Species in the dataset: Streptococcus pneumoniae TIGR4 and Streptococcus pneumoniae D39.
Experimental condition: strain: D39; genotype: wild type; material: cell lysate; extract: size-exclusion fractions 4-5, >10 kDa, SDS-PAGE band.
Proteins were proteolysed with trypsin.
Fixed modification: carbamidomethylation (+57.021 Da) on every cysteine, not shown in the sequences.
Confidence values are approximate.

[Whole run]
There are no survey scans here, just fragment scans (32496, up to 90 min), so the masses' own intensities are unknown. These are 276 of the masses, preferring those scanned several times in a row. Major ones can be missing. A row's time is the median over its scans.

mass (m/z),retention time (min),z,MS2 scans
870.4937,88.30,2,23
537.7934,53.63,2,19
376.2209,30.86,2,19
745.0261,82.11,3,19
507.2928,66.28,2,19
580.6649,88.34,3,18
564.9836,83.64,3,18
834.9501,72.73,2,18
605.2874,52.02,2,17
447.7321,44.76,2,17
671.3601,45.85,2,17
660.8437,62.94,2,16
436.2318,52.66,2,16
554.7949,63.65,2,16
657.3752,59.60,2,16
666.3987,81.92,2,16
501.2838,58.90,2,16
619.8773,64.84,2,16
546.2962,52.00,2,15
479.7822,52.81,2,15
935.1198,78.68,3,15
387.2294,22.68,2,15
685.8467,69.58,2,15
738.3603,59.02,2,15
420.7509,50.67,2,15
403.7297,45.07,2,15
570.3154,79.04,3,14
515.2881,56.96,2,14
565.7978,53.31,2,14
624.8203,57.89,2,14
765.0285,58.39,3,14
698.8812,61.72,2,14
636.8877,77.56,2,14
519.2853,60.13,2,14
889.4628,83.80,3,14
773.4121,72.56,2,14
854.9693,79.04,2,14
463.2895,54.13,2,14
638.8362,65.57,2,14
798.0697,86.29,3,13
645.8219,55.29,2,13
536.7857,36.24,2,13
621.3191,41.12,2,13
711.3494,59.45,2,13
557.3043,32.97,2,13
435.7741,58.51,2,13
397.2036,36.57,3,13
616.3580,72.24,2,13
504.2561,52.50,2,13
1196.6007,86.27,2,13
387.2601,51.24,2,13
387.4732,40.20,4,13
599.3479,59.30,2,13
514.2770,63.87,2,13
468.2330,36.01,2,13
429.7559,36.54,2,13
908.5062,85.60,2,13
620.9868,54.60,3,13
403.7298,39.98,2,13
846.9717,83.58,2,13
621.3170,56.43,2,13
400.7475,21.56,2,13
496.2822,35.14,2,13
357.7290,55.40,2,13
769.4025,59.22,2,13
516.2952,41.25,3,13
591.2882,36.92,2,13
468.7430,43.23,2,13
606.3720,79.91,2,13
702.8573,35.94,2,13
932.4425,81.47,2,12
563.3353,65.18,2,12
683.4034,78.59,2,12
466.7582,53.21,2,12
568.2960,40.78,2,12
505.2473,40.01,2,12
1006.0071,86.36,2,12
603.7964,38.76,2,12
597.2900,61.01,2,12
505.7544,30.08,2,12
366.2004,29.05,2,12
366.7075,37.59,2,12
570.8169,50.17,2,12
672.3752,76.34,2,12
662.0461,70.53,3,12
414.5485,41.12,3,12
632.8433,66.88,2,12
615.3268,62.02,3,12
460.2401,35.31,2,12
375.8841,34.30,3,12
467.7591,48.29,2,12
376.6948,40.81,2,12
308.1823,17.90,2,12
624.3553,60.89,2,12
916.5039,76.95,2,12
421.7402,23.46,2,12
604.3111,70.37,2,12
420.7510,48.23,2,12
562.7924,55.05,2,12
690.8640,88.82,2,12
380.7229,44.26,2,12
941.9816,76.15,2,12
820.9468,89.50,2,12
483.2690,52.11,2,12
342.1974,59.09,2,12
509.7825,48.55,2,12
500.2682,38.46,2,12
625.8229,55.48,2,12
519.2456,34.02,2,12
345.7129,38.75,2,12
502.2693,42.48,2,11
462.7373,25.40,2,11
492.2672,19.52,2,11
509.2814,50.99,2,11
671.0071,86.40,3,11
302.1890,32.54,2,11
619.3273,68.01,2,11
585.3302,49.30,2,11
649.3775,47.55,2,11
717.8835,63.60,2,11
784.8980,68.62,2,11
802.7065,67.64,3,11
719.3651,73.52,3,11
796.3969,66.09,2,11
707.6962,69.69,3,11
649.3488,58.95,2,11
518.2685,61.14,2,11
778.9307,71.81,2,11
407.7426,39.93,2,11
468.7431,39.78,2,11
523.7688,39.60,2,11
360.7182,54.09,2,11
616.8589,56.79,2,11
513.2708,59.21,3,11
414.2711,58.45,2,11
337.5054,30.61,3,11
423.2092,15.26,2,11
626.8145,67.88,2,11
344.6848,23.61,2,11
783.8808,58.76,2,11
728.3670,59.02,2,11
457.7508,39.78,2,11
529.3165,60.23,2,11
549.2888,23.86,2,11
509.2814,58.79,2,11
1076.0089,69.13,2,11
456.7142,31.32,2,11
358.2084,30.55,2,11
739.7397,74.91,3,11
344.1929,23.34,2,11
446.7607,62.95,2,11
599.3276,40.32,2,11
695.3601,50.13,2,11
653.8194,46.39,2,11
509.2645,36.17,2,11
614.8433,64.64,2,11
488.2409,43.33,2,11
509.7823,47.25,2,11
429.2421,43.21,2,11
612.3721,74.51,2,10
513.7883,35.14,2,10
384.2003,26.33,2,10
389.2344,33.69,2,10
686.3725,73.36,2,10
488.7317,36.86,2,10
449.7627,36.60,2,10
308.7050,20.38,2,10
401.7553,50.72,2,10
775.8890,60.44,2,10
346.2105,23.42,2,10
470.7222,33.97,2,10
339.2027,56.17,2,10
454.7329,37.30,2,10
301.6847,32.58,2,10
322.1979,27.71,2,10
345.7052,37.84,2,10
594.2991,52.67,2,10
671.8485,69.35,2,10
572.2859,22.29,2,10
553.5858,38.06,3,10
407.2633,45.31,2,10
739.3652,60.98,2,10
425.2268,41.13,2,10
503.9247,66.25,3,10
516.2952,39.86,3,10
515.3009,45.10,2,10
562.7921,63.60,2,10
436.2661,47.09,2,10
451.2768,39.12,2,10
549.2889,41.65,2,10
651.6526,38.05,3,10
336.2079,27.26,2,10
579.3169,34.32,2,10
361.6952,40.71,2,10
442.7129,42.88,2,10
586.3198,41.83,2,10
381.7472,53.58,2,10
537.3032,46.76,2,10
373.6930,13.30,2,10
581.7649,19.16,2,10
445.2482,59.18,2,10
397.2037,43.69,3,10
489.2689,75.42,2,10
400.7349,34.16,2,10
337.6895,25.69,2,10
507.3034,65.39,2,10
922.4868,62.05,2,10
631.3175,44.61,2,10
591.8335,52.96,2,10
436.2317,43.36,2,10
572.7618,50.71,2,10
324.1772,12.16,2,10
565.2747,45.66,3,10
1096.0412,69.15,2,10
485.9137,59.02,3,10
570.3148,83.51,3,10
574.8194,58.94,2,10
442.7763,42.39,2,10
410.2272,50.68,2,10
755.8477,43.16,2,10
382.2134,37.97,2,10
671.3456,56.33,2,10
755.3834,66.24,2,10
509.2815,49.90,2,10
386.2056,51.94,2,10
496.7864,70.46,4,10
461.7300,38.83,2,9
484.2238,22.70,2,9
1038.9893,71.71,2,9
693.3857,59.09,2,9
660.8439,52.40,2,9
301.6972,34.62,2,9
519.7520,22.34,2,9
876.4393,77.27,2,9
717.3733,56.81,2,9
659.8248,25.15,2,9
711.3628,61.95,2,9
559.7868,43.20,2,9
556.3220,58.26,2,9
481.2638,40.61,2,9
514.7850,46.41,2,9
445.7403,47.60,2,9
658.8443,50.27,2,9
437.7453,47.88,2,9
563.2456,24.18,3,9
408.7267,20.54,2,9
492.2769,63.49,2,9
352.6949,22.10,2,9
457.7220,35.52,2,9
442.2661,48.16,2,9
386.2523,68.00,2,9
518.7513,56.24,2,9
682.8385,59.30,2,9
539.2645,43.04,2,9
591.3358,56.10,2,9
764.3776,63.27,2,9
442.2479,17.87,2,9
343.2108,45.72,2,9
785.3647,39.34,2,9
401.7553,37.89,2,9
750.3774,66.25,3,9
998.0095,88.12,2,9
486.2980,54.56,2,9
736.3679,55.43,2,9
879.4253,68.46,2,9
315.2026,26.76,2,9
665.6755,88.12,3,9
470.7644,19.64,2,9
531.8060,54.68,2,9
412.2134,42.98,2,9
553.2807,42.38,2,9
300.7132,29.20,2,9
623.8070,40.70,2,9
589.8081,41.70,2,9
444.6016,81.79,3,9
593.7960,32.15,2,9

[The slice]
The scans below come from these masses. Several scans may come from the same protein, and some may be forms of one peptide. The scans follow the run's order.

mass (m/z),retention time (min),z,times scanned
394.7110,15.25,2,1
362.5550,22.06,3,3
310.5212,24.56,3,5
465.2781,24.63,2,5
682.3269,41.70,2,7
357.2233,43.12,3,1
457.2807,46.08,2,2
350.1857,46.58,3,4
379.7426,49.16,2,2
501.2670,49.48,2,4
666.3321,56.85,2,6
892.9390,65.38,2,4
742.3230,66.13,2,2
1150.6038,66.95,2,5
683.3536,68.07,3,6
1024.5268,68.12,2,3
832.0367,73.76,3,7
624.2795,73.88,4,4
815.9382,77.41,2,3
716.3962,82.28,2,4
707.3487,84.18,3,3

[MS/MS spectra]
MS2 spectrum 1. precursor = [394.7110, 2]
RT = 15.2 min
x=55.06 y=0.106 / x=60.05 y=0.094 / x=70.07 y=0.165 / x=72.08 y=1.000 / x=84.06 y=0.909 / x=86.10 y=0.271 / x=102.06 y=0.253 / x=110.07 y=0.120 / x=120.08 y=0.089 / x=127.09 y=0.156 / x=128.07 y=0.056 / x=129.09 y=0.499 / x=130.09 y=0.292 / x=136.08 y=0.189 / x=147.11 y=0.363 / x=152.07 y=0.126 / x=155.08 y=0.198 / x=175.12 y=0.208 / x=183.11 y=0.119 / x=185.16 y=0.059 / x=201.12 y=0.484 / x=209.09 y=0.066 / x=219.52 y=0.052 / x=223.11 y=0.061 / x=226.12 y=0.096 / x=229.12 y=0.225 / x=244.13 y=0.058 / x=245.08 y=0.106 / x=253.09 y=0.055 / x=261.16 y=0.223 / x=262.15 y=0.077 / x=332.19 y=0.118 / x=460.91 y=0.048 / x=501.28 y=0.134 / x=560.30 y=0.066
Fragment matches: 147.11 (y1); 261.16 (y2); 332.19 (y3); 560.30 (y5); 229.12 (b2); 130.09 (y1-NH3); 244.13 (y2-NH3); 201.12 (a2); 245.08 (internal ED); 72.08 (Imm-V); 86.10 (Imm-L/I); 102.06 (Imm-E)
Potential peptides:
1. VEDLANK - 45%

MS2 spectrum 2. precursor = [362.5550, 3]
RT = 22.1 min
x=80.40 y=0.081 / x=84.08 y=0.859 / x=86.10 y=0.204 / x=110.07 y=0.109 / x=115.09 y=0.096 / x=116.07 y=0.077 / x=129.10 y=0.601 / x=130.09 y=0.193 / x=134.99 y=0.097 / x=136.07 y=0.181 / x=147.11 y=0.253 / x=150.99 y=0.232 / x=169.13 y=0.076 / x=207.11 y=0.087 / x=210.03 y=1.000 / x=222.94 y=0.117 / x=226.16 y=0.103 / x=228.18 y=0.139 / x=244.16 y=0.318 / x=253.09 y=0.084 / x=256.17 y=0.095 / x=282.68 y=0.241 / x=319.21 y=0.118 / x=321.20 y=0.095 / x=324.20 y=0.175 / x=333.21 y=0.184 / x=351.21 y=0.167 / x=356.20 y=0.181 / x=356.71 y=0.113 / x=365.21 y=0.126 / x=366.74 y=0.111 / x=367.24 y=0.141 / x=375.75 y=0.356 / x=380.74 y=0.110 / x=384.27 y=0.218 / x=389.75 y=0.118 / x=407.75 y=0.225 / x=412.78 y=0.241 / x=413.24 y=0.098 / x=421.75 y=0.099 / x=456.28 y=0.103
Fragment matches: 147.11 (y1); 244.16 (y2); 256.17 (b2); 384.27 (b3); 365.21 (b6 2+); 421.75 (b7 2+); 129.10 (y1-H2O); 130.09 (y1-NH3); 226.16 (y2-H2O); 456.28 (y8-H2O 2+); 356.20 (b6-H2O 2+); 413.24 (b7-NH3 2+); 228.18 (a2); 84.08 (Imm-K-NH3); 86.10 (Imm-L/I)
Potential peptides:
1. RVKPM(+15.99)TLPK - 99%

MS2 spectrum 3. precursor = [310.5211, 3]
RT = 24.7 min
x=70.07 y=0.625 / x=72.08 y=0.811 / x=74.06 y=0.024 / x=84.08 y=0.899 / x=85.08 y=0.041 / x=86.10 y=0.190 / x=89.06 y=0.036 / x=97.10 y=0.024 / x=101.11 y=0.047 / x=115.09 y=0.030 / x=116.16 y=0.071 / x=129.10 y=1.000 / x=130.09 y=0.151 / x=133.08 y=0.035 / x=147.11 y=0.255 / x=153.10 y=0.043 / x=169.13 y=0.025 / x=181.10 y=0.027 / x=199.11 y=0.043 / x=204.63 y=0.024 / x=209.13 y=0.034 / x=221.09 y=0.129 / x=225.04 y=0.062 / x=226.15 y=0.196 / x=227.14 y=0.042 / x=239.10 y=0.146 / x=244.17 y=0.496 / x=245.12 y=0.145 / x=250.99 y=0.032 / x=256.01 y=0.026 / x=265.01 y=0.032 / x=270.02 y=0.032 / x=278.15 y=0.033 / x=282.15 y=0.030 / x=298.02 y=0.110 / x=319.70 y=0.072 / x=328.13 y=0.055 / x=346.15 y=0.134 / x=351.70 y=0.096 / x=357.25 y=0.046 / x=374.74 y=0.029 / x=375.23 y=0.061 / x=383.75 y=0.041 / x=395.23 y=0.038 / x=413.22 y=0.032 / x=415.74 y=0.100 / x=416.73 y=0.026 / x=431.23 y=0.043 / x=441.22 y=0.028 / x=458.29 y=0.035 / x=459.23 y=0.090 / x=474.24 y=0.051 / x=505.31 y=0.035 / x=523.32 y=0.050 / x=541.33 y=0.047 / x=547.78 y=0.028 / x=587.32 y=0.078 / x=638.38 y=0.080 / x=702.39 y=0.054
Fragment matches: 147.11 (y1); 74.06 (y1 2+); 244.17 (y2); 357.25 (y3); 458.29 (y4); 702.39 (y6); 351.70 (y6 2+); 415.74 (y7 2+); 129.10 (y1-H2O); 226.15 (y2-H2O); 227.14 (y2-NH3); 541.33 (y5-CH4SO); 587.32 (y5-H2O); 638.38 (y6-CH4SO); 319.70 (y6-CH4SO 2+); 278.15 (b5-H2O 2+); 346.15 (internal PM(+15.99)T); 459.23 (internal PM(+15.99)TL); 474.24 (internal KPM(+15.99)T); 70.07 (Imm-P); 72.08 (Imm-V); 84.08 (Imm-K-NH3); 86.10 (Imm-L/I); 101.11 (Imm-K); 85.08 (Imm-K-NH3 13C)
Potential peptides:
1. VKPM(+15.99)TLPK - 99%

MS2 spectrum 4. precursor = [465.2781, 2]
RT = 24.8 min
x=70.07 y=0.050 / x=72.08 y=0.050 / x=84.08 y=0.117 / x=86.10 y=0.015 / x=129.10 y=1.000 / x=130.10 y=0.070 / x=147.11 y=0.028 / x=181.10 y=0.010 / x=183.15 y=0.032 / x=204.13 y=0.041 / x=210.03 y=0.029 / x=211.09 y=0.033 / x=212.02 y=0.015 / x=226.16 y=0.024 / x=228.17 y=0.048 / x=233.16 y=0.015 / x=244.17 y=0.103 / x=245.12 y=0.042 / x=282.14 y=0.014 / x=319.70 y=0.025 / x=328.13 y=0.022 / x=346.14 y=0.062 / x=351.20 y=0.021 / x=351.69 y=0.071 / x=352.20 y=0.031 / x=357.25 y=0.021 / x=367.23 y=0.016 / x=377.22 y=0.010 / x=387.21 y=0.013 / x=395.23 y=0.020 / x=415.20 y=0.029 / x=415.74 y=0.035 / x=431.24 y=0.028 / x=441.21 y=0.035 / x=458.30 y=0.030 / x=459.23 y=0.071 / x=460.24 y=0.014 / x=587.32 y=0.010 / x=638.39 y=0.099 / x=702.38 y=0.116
The same neutral mass as scan 3, in a different charge state and at about the same time. Recurring here: that scan's y1, y2, y3, y4, y6, y6 2+ and y7 2+.
Fragment matches: 147.11 (y1); 244.17 (y2); 357.25 (y3); 458.30 (y4); 702.38 (y6); 351.69 (y6 2+); 415.74 (y7 2+); 228.17 (b2); 129.10 (y1-H2O); 226.16 (y2-H2O); 587.32 (y5-H2O); 638.39 (y6-CH4SO); 319.70 (y6-CH4SO 2+); 328.13 (internal PM(+15.99)T-H2O); 346.14 (internal PM(+15.99)T); 459.23 (internal PM(+15.99)TL); 70.07 (Imm-P); 72.08 (Imm-V); 84.08 (Imm-K-NH3); 86.10 (Imm-L/I)
Potential peptides:
1. VKPM(+15.99)TLPK - 99%

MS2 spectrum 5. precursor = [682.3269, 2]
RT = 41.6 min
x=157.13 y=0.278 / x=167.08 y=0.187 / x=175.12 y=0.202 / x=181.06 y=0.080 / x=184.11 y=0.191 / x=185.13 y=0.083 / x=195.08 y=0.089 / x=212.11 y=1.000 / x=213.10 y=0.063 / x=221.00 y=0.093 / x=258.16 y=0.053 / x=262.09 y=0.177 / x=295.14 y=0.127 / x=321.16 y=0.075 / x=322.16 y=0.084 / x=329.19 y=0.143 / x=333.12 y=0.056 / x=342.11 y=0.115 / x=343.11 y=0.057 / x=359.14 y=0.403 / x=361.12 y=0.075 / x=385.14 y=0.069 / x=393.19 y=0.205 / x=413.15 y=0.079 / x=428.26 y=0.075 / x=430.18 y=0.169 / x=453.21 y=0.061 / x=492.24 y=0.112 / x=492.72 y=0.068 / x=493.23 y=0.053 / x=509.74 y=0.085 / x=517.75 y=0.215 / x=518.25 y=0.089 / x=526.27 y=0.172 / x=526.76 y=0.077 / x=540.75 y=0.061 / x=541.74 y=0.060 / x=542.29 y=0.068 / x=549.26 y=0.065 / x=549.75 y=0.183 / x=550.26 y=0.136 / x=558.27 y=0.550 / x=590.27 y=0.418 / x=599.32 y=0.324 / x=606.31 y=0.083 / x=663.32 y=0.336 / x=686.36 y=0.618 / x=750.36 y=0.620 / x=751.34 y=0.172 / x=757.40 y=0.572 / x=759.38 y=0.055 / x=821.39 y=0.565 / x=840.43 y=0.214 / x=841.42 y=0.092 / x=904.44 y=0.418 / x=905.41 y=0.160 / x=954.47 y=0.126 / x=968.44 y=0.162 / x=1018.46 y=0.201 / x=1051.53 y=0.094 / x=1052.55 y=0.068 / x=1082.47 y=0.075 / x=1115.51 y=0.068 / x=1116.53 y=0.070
Fragment matches: 175.12 (y1); 322.16 (y2); 393.19 (y3); 606.31 (y5); 663.32 (y6); 750.36 (y7); 821.39 (y8); 968.44 (y9); 1082.47 (y10); 541.74 (y10 2+); 590.27 (y11 2+); 185.13 (b2); 258.16 (y2-CH4SO); 329.19 (y3-CH4SO); 428.26 (y4-CH4SO); 599.32 (y6-CH4SO); 686.36 (y7-CH4SO); 757.40 (y8-CH4SO); 904.44 (y9-CH4SO); 509.74 (y10-CH4SO 2+); 558.27 (y11-CH4SO 2+); 157.13 (a2); 333.12 (internal NM(+15.99)A); 359.14 (internal PNM(+15.99))
Potential peptides:
1. ALPNM(+15.99)ASGNVAM(+15.99)R - 99%

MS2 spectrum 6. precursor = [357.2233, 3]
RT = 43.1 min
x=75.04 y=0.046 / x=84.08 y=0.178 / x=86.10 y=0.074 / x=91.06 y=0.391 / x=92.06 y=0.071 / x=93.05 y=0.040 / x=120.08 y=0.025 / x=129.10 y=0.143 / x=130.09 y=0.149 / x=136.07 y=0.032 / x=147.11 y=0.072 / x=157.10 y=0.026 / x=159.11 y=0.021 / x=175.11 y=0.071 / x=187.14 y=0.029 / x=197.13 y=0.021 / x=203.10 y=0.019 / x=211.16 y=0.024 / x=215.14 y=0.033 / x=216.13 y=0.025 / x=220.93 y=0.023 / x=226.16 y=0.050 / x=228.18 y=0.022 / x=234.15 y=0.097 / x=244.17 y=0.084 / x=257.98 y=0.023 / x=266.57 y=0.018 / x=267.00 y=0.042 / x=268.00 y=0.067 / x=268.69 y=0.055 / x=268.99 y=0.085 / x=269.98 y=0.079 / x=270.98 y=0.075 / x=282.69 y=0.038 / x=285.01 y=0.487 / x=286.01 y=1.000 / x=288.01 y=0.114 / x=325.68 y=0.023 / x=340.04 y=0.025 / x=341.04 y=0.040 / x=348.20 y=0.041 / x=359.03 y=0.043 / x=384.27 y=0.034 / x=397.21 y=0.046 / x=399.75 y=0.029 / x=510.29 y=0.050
Relative to scan 2, this peptide measures about 16.00 Da lighter. The peaks in common include that scan's b3, y1 and y2.
Fragment matches: 147.11 (y1); 244.17 (y2); 384.27 (b3); 129.10 (y1-H2O); 130.09 (y1-NH3); 226.16 (y2-H2O); 120.08 (b2-NH3 2+); 348.20 (b6-H2O 2+); 228.18 (a2); 86.10 (Imm-L/I)
Potential peptides:
1. RVKPMTLPK - 90%

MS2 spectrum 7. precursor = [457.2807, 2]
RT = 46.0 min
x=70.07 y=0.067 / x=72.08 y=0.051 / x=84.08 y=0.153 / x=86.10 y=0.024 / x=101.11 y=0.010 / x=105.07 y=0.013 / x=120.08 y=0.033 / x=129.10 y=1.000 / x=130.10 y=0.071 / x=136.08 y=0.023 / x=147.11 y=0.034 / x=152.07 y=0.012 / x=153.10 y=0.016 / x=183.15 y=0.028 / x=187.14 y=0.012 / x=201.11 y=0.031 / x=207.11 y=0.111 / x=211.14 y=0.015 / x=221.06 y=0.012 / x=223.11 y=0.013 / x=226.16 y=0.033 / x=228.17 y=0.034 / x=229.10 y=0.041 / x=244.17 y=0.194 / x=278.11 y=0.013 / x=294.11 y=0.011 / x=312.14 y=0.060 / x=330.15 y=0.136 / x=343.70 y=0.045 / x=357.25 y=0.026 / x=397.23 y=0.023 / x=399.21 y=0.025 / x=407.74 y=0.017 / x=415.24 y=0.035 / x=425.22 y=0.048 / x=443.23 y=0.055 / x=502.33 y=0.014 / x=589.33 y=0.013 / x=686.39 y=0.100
Relative to scan 3, the neutral mass is about 15.99 Da lighter. Recurring here: that scan's y1, y2 and y3. Shifted by that mass, divided by the ion's charge: that scan's y6 to 686.39, y6 2+ to 343.70, y7 2+ to 407.74.
Fragment matches: 147.11 (y1); 244.17 (y2); 357.25 (y3); 589.33 (y5); 686.39 (y6); 343.70 (y6 2+); 407.74 (y7 2+); 228.17 (b2); 129.10 (y1-H2O); 211.14 (b2-NH3); 312.14 (internal PMT-H2O); 330.15 (internal PMT); 443.23 (internal PMTL); 70.07 (Imm-P); 72.08 (Imm-V); 84.08 (Imm-K-NH3); 86.10 (Imm-L/I); 101.11 (Imm-K)
Potential peptides:
1. VKPMTLPK - 99%

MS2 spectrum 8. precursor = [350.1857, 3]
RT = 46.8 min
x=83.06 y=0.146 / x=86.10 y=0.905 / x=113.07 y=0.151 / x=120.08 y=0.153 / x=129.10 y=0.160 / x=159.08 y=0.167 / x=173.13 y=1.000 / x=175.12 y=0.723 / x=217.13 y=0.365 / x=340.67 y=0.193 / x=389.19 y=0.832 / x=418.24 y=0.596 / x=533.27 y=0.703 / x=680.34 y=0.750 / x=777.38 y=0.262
Fragment matches: 175.12 (y1); 418.24 (y3); 533.27 (y4); 680.34 (y5); 340.67 (y5 2+); 777.38 (y6); 389.19 (y6 2+); 159.08 (b2); 86.10 (Imm-L/I); 120.08 (Imm-F)
Potential peptides:
1. ASIPFDKDR - 99%

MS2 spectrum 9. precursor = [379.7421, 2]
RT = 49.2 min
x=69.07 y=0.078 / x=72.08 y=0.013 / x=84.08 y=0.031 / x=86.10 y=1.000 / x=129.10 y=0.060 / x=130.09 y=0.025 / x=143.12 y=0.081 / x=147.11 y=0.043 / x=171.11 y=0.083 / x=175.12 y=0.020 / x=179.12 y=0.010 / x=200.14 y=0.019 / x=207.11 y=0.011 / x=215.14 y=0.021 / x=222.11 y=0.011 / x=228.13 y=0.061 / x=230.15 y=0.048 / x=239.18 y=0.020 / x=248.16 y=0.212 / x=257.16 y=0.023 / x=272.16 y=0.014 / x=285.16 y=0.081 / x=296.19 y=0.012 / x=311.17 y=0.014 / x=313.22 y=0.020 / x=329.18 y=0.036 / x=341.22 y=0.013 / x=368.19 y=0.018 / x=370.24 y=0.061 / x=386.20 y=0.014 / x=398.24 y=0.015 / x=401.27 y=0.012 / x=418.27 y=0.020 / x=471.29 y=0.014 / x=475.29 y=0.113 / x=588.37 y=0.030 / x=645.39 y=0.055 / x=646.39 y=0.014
Fragment matches: 147.11 (y1); 248.16 (y2); 418.27 (y4); 475.29 (y5); 588.37 (y6); 645.39 (y7); 171.11 (b2); 341.22 (b4); 398.24 (b5); 129.10 (y1-H2O); 130.09 (y1-NH3); 230.15 (y2-H2O); 143.12 (a2); 313.22 (a4); 370.24 (a5); 215.14 (internal IT); 228.13 (internal GIG); 285.16 (internal GIGG); 329.18 (internal GGIT); 84.08 (Imm-K-NH3); 86.10 (Imm-L/I)
Potential peptides:
1. IGIGGITK - 99%

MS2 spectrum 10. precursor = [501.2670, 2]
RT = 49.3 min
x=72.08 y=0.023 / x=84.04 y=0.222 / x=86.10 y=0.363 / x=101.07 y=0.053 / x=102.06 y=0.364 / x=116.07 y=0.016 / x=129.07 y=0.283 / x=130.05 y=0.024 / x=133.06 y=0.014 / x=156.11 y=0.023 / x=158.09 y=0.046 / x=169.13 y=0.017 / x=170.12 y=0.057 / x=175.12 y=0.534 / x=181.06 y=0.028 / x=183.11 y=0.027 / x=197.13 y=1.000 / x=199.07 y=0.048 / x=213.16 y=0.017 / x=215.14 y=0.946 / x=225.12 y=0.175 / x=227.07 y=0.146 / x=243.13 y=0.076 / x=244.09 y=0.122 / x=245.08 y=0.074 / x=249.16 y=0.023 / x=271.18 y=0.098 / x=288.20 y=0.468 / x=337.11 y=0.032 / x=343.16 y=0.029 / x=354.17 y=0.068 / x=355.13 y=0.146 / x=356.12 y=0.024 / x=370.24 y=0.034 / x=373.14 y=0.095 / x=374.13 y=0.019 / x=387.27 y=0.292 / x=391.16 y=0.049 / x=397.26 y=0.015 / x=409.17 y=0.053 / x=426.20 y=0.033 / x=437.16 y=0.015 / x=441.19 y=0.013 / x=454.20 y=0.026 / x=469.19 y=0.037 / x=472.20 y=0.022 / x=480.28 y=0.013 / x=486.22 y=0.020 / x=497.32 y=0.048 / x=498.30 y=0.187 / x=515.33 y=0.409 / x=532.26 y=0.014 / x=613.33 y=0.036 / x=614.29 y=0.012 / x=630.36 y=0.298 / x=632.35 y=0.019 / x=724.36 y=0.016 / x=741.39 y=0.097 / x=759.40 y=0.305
Fragment matches: 175.12 (y1); 288.20 (y2); 387.27 (y3); 515.33 (y4); 630.36 (y5); 759.40 (y6); 243.13 (b2); 158.09 (y1-NH3); 271.18 (y2-NH3); 370.24 (y3-NH3); 497.32 (y4-H2O); 498.30 (y4-NH3); 613.33 (y5-NH3); 741.39 (y6-H2O); 225.12 (b2-H2O); 354.17 (b3-H2O); 469.19 (b4-H2O); 102.06 (a1); 215.14 (a2); 213.16 (internal VL); 227.07 (internal ED-H2O); 244.09 (internal DQ); 245.08 (internal ED); 355.13 (internal EDQ-H2O); 373.14 (internal EDQ); 472.20 (internal EDQV); 72.08 (Imm-V); 84.04 (Imm-E-H2O); 86.10 (Imm-L/I); 101.07 (Imm-Q)
Potential peptides:
1. EIEDQVLR - 99%

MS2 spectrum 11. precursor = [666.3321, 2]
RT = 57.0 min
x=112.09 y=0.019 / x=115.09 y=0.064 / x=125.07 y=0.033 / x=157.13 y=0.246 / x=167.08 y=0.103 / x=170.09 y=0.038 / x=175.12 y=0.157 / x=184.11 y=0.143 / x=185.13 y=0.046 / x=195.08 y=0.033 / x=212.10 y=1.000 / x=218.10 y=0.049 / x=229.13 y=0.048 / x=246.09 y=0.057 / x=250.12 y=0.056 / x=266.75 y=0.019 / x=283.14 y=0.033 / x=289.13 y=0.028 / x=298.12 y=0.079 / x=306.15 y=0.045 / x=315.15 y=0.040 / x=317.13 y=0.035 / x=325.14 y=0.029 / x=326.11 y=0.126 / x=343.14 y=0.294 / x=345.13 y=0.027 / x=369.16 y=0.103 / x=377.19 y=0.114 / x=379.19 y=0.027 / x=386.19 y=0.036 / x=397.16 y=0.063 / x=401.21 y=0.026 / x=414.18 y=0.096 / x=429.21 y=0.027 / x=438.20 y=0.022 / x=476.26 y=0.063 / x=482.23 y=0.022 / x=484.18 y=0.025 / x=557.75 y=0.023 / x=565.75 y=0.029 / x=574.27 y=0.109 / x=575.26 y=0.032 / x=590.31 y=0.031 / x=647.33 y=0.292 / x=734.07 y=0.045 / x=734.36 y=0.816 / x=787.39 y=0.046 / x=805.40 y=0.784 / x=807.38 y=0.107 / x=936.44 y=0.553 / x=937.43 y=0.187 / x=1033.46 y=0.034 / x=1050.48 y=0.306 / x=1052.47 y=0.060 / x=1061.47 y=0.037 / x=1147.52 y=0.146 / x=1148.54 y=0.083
Against scan 5, the neutral mass is about 31.99 Da lighter. Shared peaks include scan 5's b2 and y1. Moved by the same mass, divided by the ion's charge: that scan's y9 to 936.44, y10 to 1050.48, y11 2+ to 574.27.
Fragment matches: 175.12 (y1); 306.15 (y2); 377.19 (y3); 476.26 (y4); 590.31 (y5); 647.33 (y6); 734.36 (y7); 805.40 (y8); 936.44 (y9); 1050.48 (y10); 1147.52 (y11); 574.27 (y11 2+); 185.13 (b2); 289.13 (y2-NH3); 787.39 (y8-H2O); 1033.46 (y10-NH3); 565.75 (y11-NH3 2+); 157.13 (a2); 184.11 (internal PN-CO); 212.10 (internal PN); 218.10 (internal NM-CO); 246.09 (internal NM); 317.13 (internal NMA); 343.14 (internal PNM); 112.09 (Imm-R-NH3)
Potential peptides:
1. ALPNMASGNVAMR - 99%

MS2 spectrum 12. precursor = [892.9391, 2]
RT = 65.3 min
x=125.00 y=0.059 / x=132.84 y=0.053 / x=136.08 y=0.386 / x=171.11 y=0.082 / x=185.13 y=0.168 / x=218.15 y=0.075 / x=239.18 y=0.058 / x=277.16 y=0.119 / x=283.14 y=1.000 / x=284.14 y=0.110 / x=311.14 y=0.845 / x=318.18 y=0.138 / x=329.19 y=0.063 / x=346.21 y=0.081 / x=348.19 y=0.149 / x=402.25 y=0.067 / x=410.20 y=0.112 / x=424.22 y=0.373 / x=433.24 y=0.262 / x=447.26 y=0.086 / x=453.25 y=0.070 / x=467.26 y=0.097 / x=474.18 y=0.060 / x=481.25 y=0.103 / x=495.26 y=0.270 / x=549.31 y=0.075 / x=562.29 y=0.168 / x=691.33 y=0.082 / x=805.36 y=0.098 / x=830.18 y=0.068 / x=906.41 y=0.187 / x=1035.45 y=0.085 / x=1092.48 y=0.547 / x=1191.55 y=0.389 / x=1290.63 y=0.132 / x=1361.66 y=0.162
Fragment matches: 218.15 (y2); 346.21 (y3); 433.24 (y4); 562.29 (y5); 691.33 (y6); 805.36 (y7); 906.41 (y8); 1035.45 (y9); 1092.48 (y10); 1191.55 (y11); 1290.63 (y12); 1361.66 (y13); 311.14 (b2); 424.22 (b3); 495.26 (b4); 329.19 (y3-NH3); 283.14 (a2); 467.26 (a4); 171.11 (internal AV); 185.13 (internal IA); 277.16 (internal YI); 348.19 (internal YIA); 447.26 (internal YIAV); 136.08 (Imm-Y)
Potential peptides:
1. FYIAVVGETNEESQAK - 99%

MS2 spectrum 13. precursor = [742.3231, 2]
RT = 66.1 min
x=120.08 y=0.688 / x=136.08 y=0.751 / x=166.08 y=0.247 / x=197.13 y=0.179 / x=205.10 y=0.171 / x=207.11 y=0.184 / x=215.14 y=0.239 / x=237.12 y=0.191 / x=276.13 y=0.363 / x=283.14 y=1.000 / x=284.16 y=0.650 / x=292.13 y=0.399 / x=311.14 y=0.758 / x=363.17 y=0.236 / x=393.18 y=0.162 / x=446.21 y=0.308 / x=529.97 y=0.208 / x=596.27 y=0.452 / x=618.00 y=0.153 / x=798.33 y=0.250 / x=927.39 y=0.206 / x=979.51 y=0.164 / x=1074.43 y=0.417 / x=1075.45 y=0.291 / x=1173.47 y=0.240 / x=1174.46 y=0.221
Fragment matches: 596.27 (y4); 798.33 (y6); 1074.43 (y8); 311.14 (b2); 283.14 (a2); 120.08 (Imm-F); 136.08 (Imm-Y)
Potential peptides:
1. YFVFESDEYER - 90%

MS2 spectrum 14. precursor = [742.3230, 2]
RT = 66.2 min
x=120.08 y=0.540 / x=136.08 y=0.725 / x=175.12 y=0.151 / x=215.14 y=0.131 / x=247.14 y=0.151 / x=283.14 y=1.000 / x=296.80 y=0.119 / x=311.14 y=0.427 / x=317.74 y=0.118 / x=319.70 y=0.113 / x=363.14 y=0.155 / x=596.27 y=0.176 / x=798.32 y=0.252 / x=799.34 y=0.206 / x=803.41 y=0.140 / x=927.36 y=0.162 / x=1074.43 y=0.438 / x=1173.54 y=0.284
Same precursor as scan 13 and at about the same time. The peaks in common include that scan's b2, y4, y6 and y8.
Fragment matches: 175.12 (y1); 596.27 (y4); 798.32 (y6); 927.36 (y7); 1074.43 (y8); 311.14 (b2); 283.14 (a2); 247.14 (internal FV); 120.08 (Imm-F); 136.08 (Imm-Y)
Potential peptides:
1. YFVFESDEYER - 99%

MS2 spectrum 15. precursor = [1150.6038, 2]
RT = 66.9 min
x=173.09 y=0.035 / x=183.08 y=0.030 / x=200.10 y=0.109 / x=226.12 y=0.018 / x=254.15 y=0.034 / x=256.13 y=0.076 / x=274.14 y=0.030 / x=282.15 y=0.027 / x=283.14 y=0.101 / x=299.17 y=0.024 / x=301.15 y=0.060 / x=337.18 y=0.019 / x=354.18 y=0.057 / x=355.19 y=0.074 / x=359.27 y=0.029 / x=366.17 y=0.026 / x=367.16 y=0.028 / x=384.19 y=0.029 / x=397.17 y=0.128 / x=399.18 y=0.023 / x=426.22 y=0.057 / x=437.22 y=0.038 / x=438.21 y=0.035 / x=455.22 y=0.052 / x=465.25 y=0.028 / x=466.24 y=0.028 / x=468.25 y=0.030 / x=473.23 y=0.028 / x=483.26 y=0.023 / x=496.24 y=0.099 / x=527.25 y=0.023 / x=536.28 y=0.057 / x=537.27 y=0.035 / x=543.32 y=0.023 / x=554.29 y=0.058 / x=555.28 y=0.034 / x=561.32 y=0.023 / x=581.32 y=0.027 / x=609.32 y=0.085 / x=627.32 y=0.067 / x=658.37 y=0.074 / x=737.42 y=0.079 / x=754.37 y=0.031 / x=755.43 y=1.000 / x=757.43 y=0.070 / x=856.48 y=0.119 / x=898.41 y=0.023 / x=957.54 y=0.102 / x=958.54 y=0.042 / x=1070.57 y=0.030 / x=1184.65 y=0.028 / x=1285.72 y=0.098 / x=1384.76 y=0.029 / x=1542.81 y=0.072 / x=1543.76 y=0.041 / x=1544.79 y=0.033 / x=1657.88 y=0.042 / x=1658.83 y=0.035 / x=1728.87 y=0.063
Fragment matches: 359.27 (y3); 561.32 (y5); 658.37 (y6); 755.43 (y7); 856.48 (y8); 1184.65 (y11); 1285.72 (y12); 1384.76 (y13); 1657.88 (y16); 1728.87 (y17); 200.10 (b2); 301.15 (b3); 473.23 (b5); 543.32 (y5-H2O); 737.42 (y7-H2O); 183.08 (b2-NH3); 283.14 (b3-H2O); 354.18 (b4-H2O); 455.22 (b5-H2O); 554.29 (b6-H2O); 555.28 (b6-NH3); 898.41 (b10-H2O); 173.09 (internal TA); 256.13 (internal TAT-H2O); 274.14 (internal TAT); 282.15 (internal PPS); 397.17 (internal PPSD); 399.18 (internal PSDV); 496.24 (internal PPSDV)
Potential peptides:
1. AQTATVADGTVTNLTTPPSDVLK - 99%

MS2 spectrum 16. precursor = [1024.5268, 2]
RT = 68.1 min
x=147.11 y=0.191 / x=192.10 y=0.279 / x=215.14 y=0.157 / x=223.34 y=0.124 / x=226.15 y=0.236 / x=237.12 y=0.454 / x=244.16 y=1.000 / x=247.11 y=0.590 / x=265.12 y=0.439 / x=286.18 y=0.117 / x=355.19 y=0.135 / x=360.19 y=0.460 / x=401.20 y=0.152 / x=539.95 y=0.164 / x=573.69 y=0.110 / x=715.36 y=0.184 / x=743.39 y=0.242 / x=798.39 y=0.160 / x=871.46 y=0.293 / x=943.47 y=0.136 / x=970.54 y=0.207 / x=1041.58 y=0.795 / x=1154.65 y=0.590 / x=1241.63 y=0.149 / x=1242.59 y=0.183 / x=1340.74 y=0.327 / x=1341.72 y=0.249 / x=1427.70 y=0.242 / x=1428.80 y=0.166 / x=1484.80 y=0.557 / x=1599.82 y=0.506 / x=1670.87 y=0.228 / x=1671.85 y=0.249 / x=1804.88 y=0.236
Fragment matches: 147.11 (y1); 244.16 (y2); 715.36 (y7); 871.46 (y8); 970.54 (y9); 1041.58 (y10); 1154.65 (y11); 1340.74 (y12); 1484.80 (y14); 1599.82 (y15); 1670.87 (y16); 265.12 (b2); 1804.88 (b17); 226.15 (y2-H2O); 247.11 (b2-H2O); 360.19 (b3-H2O); 237.12 (a2); 215.14 (internal TL); 286.18 (internal TLA)
Potential peptides:
1. YTLADGSWIAVRPSGTEPK - 99%

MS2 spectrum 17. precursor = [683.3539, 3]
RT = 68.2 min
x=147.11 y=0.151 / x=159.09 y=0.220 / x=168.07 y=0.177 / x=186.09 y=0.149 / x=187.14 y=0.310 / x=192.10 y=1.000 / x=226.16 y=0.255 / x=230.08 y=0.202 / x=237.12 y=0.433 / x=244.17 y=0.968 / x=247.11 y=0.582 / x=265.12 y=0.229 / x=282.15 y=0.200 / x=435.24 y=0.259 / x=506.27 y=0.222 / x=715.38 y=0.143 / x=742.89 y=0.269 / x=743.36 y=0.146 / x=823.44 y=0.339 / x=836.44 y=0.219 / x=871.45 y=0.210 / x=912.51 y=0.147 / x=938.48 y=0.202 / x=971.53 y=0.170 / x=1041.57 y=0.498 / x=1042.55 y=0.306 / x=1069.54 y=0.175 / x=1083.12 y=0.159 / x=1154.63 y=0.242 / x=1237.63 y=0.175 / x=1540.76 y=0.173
Same neutral mass as scan 16, at another charge and at about the same time. The peaks in common include scan 16's b2, y1, y2, y8, y10 and y11.
Fragment matches: 147.11 (y1); 244.17 (y2); 871.45 (y8); 1041.57 (y10); 1154.63 (y11); 742.89 (y14 2+); 265.12 (b2); 226.16 (y2-H2O); 247.11 (b2-H2O); 237.12 (a2); 159.09 (Imm-W)
Potential peptides:
1. YTLADGSWIAVRPSGTEPK - 90%

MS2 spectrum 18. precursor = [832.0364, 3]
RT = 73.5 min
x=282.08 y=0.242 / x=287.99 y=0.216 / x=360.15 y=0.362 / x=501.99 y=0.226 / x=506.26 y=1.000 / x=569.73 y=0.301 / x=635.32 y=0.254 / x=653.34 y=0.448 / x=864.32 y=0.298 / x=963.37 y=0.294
Fragment matches: 506.26 (y4); 653.34 (y5); 864.32 (b7); 963.37 (b8); 635.32 (y5-H2O)
Potential peptides:
1. FDHSDFDVHNAAEIQDFPFDK - 60%

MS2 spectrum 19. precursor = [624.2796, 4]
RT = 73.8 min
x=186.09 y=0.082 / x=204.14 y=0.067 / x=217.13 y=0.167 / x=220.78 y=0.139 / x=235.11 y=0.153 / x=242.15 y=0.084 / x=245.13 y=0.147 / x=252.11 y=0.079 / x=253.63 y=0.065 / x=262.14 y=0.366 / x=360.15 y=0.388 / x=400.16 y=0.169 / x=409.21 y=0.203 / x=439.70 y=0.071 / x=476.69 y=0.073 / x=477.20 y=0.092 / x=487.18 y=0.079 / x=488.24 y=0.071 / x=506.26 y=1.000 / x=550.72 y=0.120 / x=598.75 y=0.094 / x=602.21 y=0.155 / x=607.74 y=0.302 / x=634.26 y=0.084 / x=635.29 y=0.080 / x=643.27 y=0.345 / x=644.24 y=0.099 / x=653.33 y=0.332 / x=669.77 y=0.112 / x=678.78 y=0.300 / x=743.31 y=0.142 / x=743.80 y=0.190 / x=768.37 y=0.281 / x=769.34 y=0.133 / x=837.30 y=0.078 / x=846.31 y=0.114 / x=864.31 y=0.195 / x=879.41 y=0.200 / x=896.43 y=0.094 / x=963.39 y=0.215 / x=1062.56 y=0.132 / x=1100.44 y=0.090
Fragment matches: 262.14 (y2); 409.21 (y3); 506.26 (y4); 253.63 (y4 2+); 653.33 (y5); 768.37 (y6); 400.16 (b3); 602.21 (b5); 864.31 (b7); 963.39 (b8); 1100.44 (b9); 550.72 (b9 2+); 607.74 (b10 2+); 643.27 (b11 2+); 678.78 (b12 2+); 743.31 (b13 2+); 439.70 (y7-H2O 2+); 846.31 (b7-H2O); 598.75 (b10-H2O 2+); 634.26 (b11-H2O 2+); 235.11 (a2); 186.09 (internal NA); 217.13 (internal FP-CO); 242.15 (internal IQ); 245.13 (internal FP); 252.11 (internal HN); 360.15 (internal DFP)
Potential peptides:
1. FDHSDFDVHNAAEIQDFPFDK - 99%

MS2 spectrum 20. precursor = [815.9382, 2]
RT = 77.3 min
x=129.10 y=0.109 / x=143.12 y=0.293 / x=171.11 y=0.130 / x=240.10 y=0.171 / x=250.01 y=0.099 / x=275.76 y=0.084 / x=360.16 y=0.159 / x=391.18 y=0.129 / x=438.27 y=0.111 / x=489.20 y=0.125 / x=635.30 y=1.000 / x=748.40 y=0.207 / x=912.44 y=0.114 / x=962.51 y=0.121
Fragment matches: 391.18 (y3); 635.30 (y5); 748.40 (y6); 962.51 (y8); 171.11 (b2); 129.10 (y1-H2O); 143.12 (a2)
Potential peptides:
1. GLEQAGITILPFDEK - 90%

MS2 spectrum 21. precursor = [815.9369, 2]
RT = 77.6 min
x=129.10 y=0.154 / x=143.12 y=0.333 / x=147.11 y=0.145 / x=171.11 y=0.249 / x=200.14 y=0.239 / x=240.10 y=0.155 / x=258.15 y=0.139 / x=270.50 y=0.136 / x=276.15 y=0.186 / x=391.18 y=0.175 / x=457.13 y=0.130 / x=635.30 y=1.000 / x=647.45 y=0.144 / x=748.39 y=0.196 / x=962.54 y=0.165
Same precursor as scan 20 and at about the same time. Shared peaks include scan 20's b2, y3, y5 and y6.
Fragment matches: 147.11 (y1); 276.15 (y2); 391.18 (y3); 635.30 (y5); 748.39 (y6); 962.54 (y8); 171.11 (b2); 129.10 (y1-H2O); 143.12 (a2)
Potential peptides:
1. GLEQAGITILPFDEK - 99%

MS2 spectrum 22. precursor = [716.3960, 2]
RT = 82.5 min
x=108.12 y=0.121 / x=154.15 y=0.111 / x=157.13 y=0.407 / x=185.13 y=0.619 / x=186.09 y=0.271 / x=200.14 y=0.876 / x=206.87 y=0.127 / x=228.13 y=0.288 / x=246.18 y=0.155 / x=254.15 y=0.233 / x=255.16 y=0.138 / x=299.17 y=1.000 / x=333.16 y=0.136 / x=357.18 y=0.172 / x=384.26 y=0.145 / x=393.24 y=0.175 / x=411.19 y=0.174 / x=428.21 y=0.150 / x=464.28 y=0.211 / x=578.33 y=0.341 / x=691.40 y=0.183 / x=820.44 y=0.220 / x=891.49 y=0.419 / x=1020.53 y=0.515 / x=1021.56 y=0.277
Fragment matches: 246.18 (y2); 393.24 (y3); 464.28 (y4); 578.33 (y5); 691.40 (y6); 820.44 (y7); 891.49 (y8); 1020.53 (y9); 185.13 (b2); 299.17 (b3); 157.13 (a2); 186.09 (internal AN); 200.14 (internal NI-CO); 228.13 (internal NI); 333.16 (internal NAF); 357.18 (internal NIE); 428.21 (internal ANIE)
Potential peptides:
1. IANIEAEINAFVK - 99%

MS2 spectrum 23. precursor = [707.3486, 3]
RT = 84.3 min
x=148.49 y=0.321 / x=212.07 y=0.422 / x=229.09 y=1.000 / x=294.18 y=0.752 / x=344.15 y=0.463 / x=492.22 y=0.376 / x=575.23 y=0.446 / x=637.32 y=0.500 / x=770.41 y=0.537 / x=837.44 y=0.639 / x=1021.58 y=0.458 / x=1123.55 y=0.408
Fragment matches: 294.18 (y2); 637.32 (y5); 837.44 (y7); 229.09 (b2); 212.07 (b2-NH3); 344.15 (internal VED)
Potential peptides:
1. NNAPTEWNATAITVVEDFK - 60%

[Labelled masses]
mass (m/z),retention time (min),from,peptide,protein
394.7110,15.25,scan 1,VEDLANK (only a guess),"murC, if the peptide is right"
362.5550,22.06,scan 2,RVKPM(+15.99)TLPK,fabF
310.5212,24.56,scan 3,VKPM(+15.99)TLPK,fabF
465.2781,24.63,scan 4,VKPM(+15.99)TLPK,fabF
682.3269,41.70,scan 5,ALPNM(+15.99)ASGNVAM(+15.99)R,fabF
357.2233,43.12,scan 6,RVKPMTLPK,fabF
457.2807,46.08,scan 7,VKPMTLPK,fabF
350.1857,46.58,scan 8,ASIPFDKDR,fabF
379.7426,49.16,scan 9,IGIGGITK,fabF
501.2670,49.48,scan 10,EIEDQVLR,fabF
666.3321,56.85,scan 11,ALPNMASGNVAMR,fabF
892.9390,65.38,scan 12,FYIAVVGETNEESQAK,pgm
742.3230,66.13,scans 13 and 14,YFVFESDEYER,murC
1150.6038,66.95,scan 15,AQTATVADGTVTNLTTPPSDVLK,pgm
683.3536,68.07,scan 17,YTLADGSWIAVRPSGTEPK,pgm
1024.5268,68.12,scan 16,YTLADGSWIAVRPSGTEPK,pgm
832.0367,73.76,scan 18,FDHSDFDVHNAAEIQDFPFDK (uncertain),"fabF, if the peptide is right"
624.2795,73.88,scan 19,FDHSDFDVHNAAEIQDFPFDK,fabF
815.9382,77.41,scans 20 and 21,GLEQAGITILPFDEK,murC
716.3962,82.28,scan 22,IANIEAEINAFVK,pgm
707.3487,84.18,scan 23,NNAPTEWNATAITVVEDFK (uncertain),"pgm, if the peptide is right"

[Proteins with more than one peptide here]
- Scans 2, 3, 4, 5, 6, 7, 8, 9, 10, 11 and 19: 7 peptides of 3-oxoacyl-[acyl-carrier-protein] synthase 2 (fabF, A0A0H2ZMK1). These scans cover residues 33-61, 114-121, 129-150 and 218-226 of its 411 residues. Scan 18 may belong here too.
- Scans 12, 15, 16, 17 and 22: 4 peptides of Phosphoglucomutase (pgm, A0A0H2ZN08). These scans cover residues 500-541 and 544-572 of its 572 residues. Scan 23 may belong here too.
- Scans 13, 14, 20 and 21: 2 peptides of UDP-N-acetylmuramate--L-alanine ligase (murC, Q04HS5). These scans cover residues 43-57 and 148-158 of its 444 residues. Scan 1 may belong here too.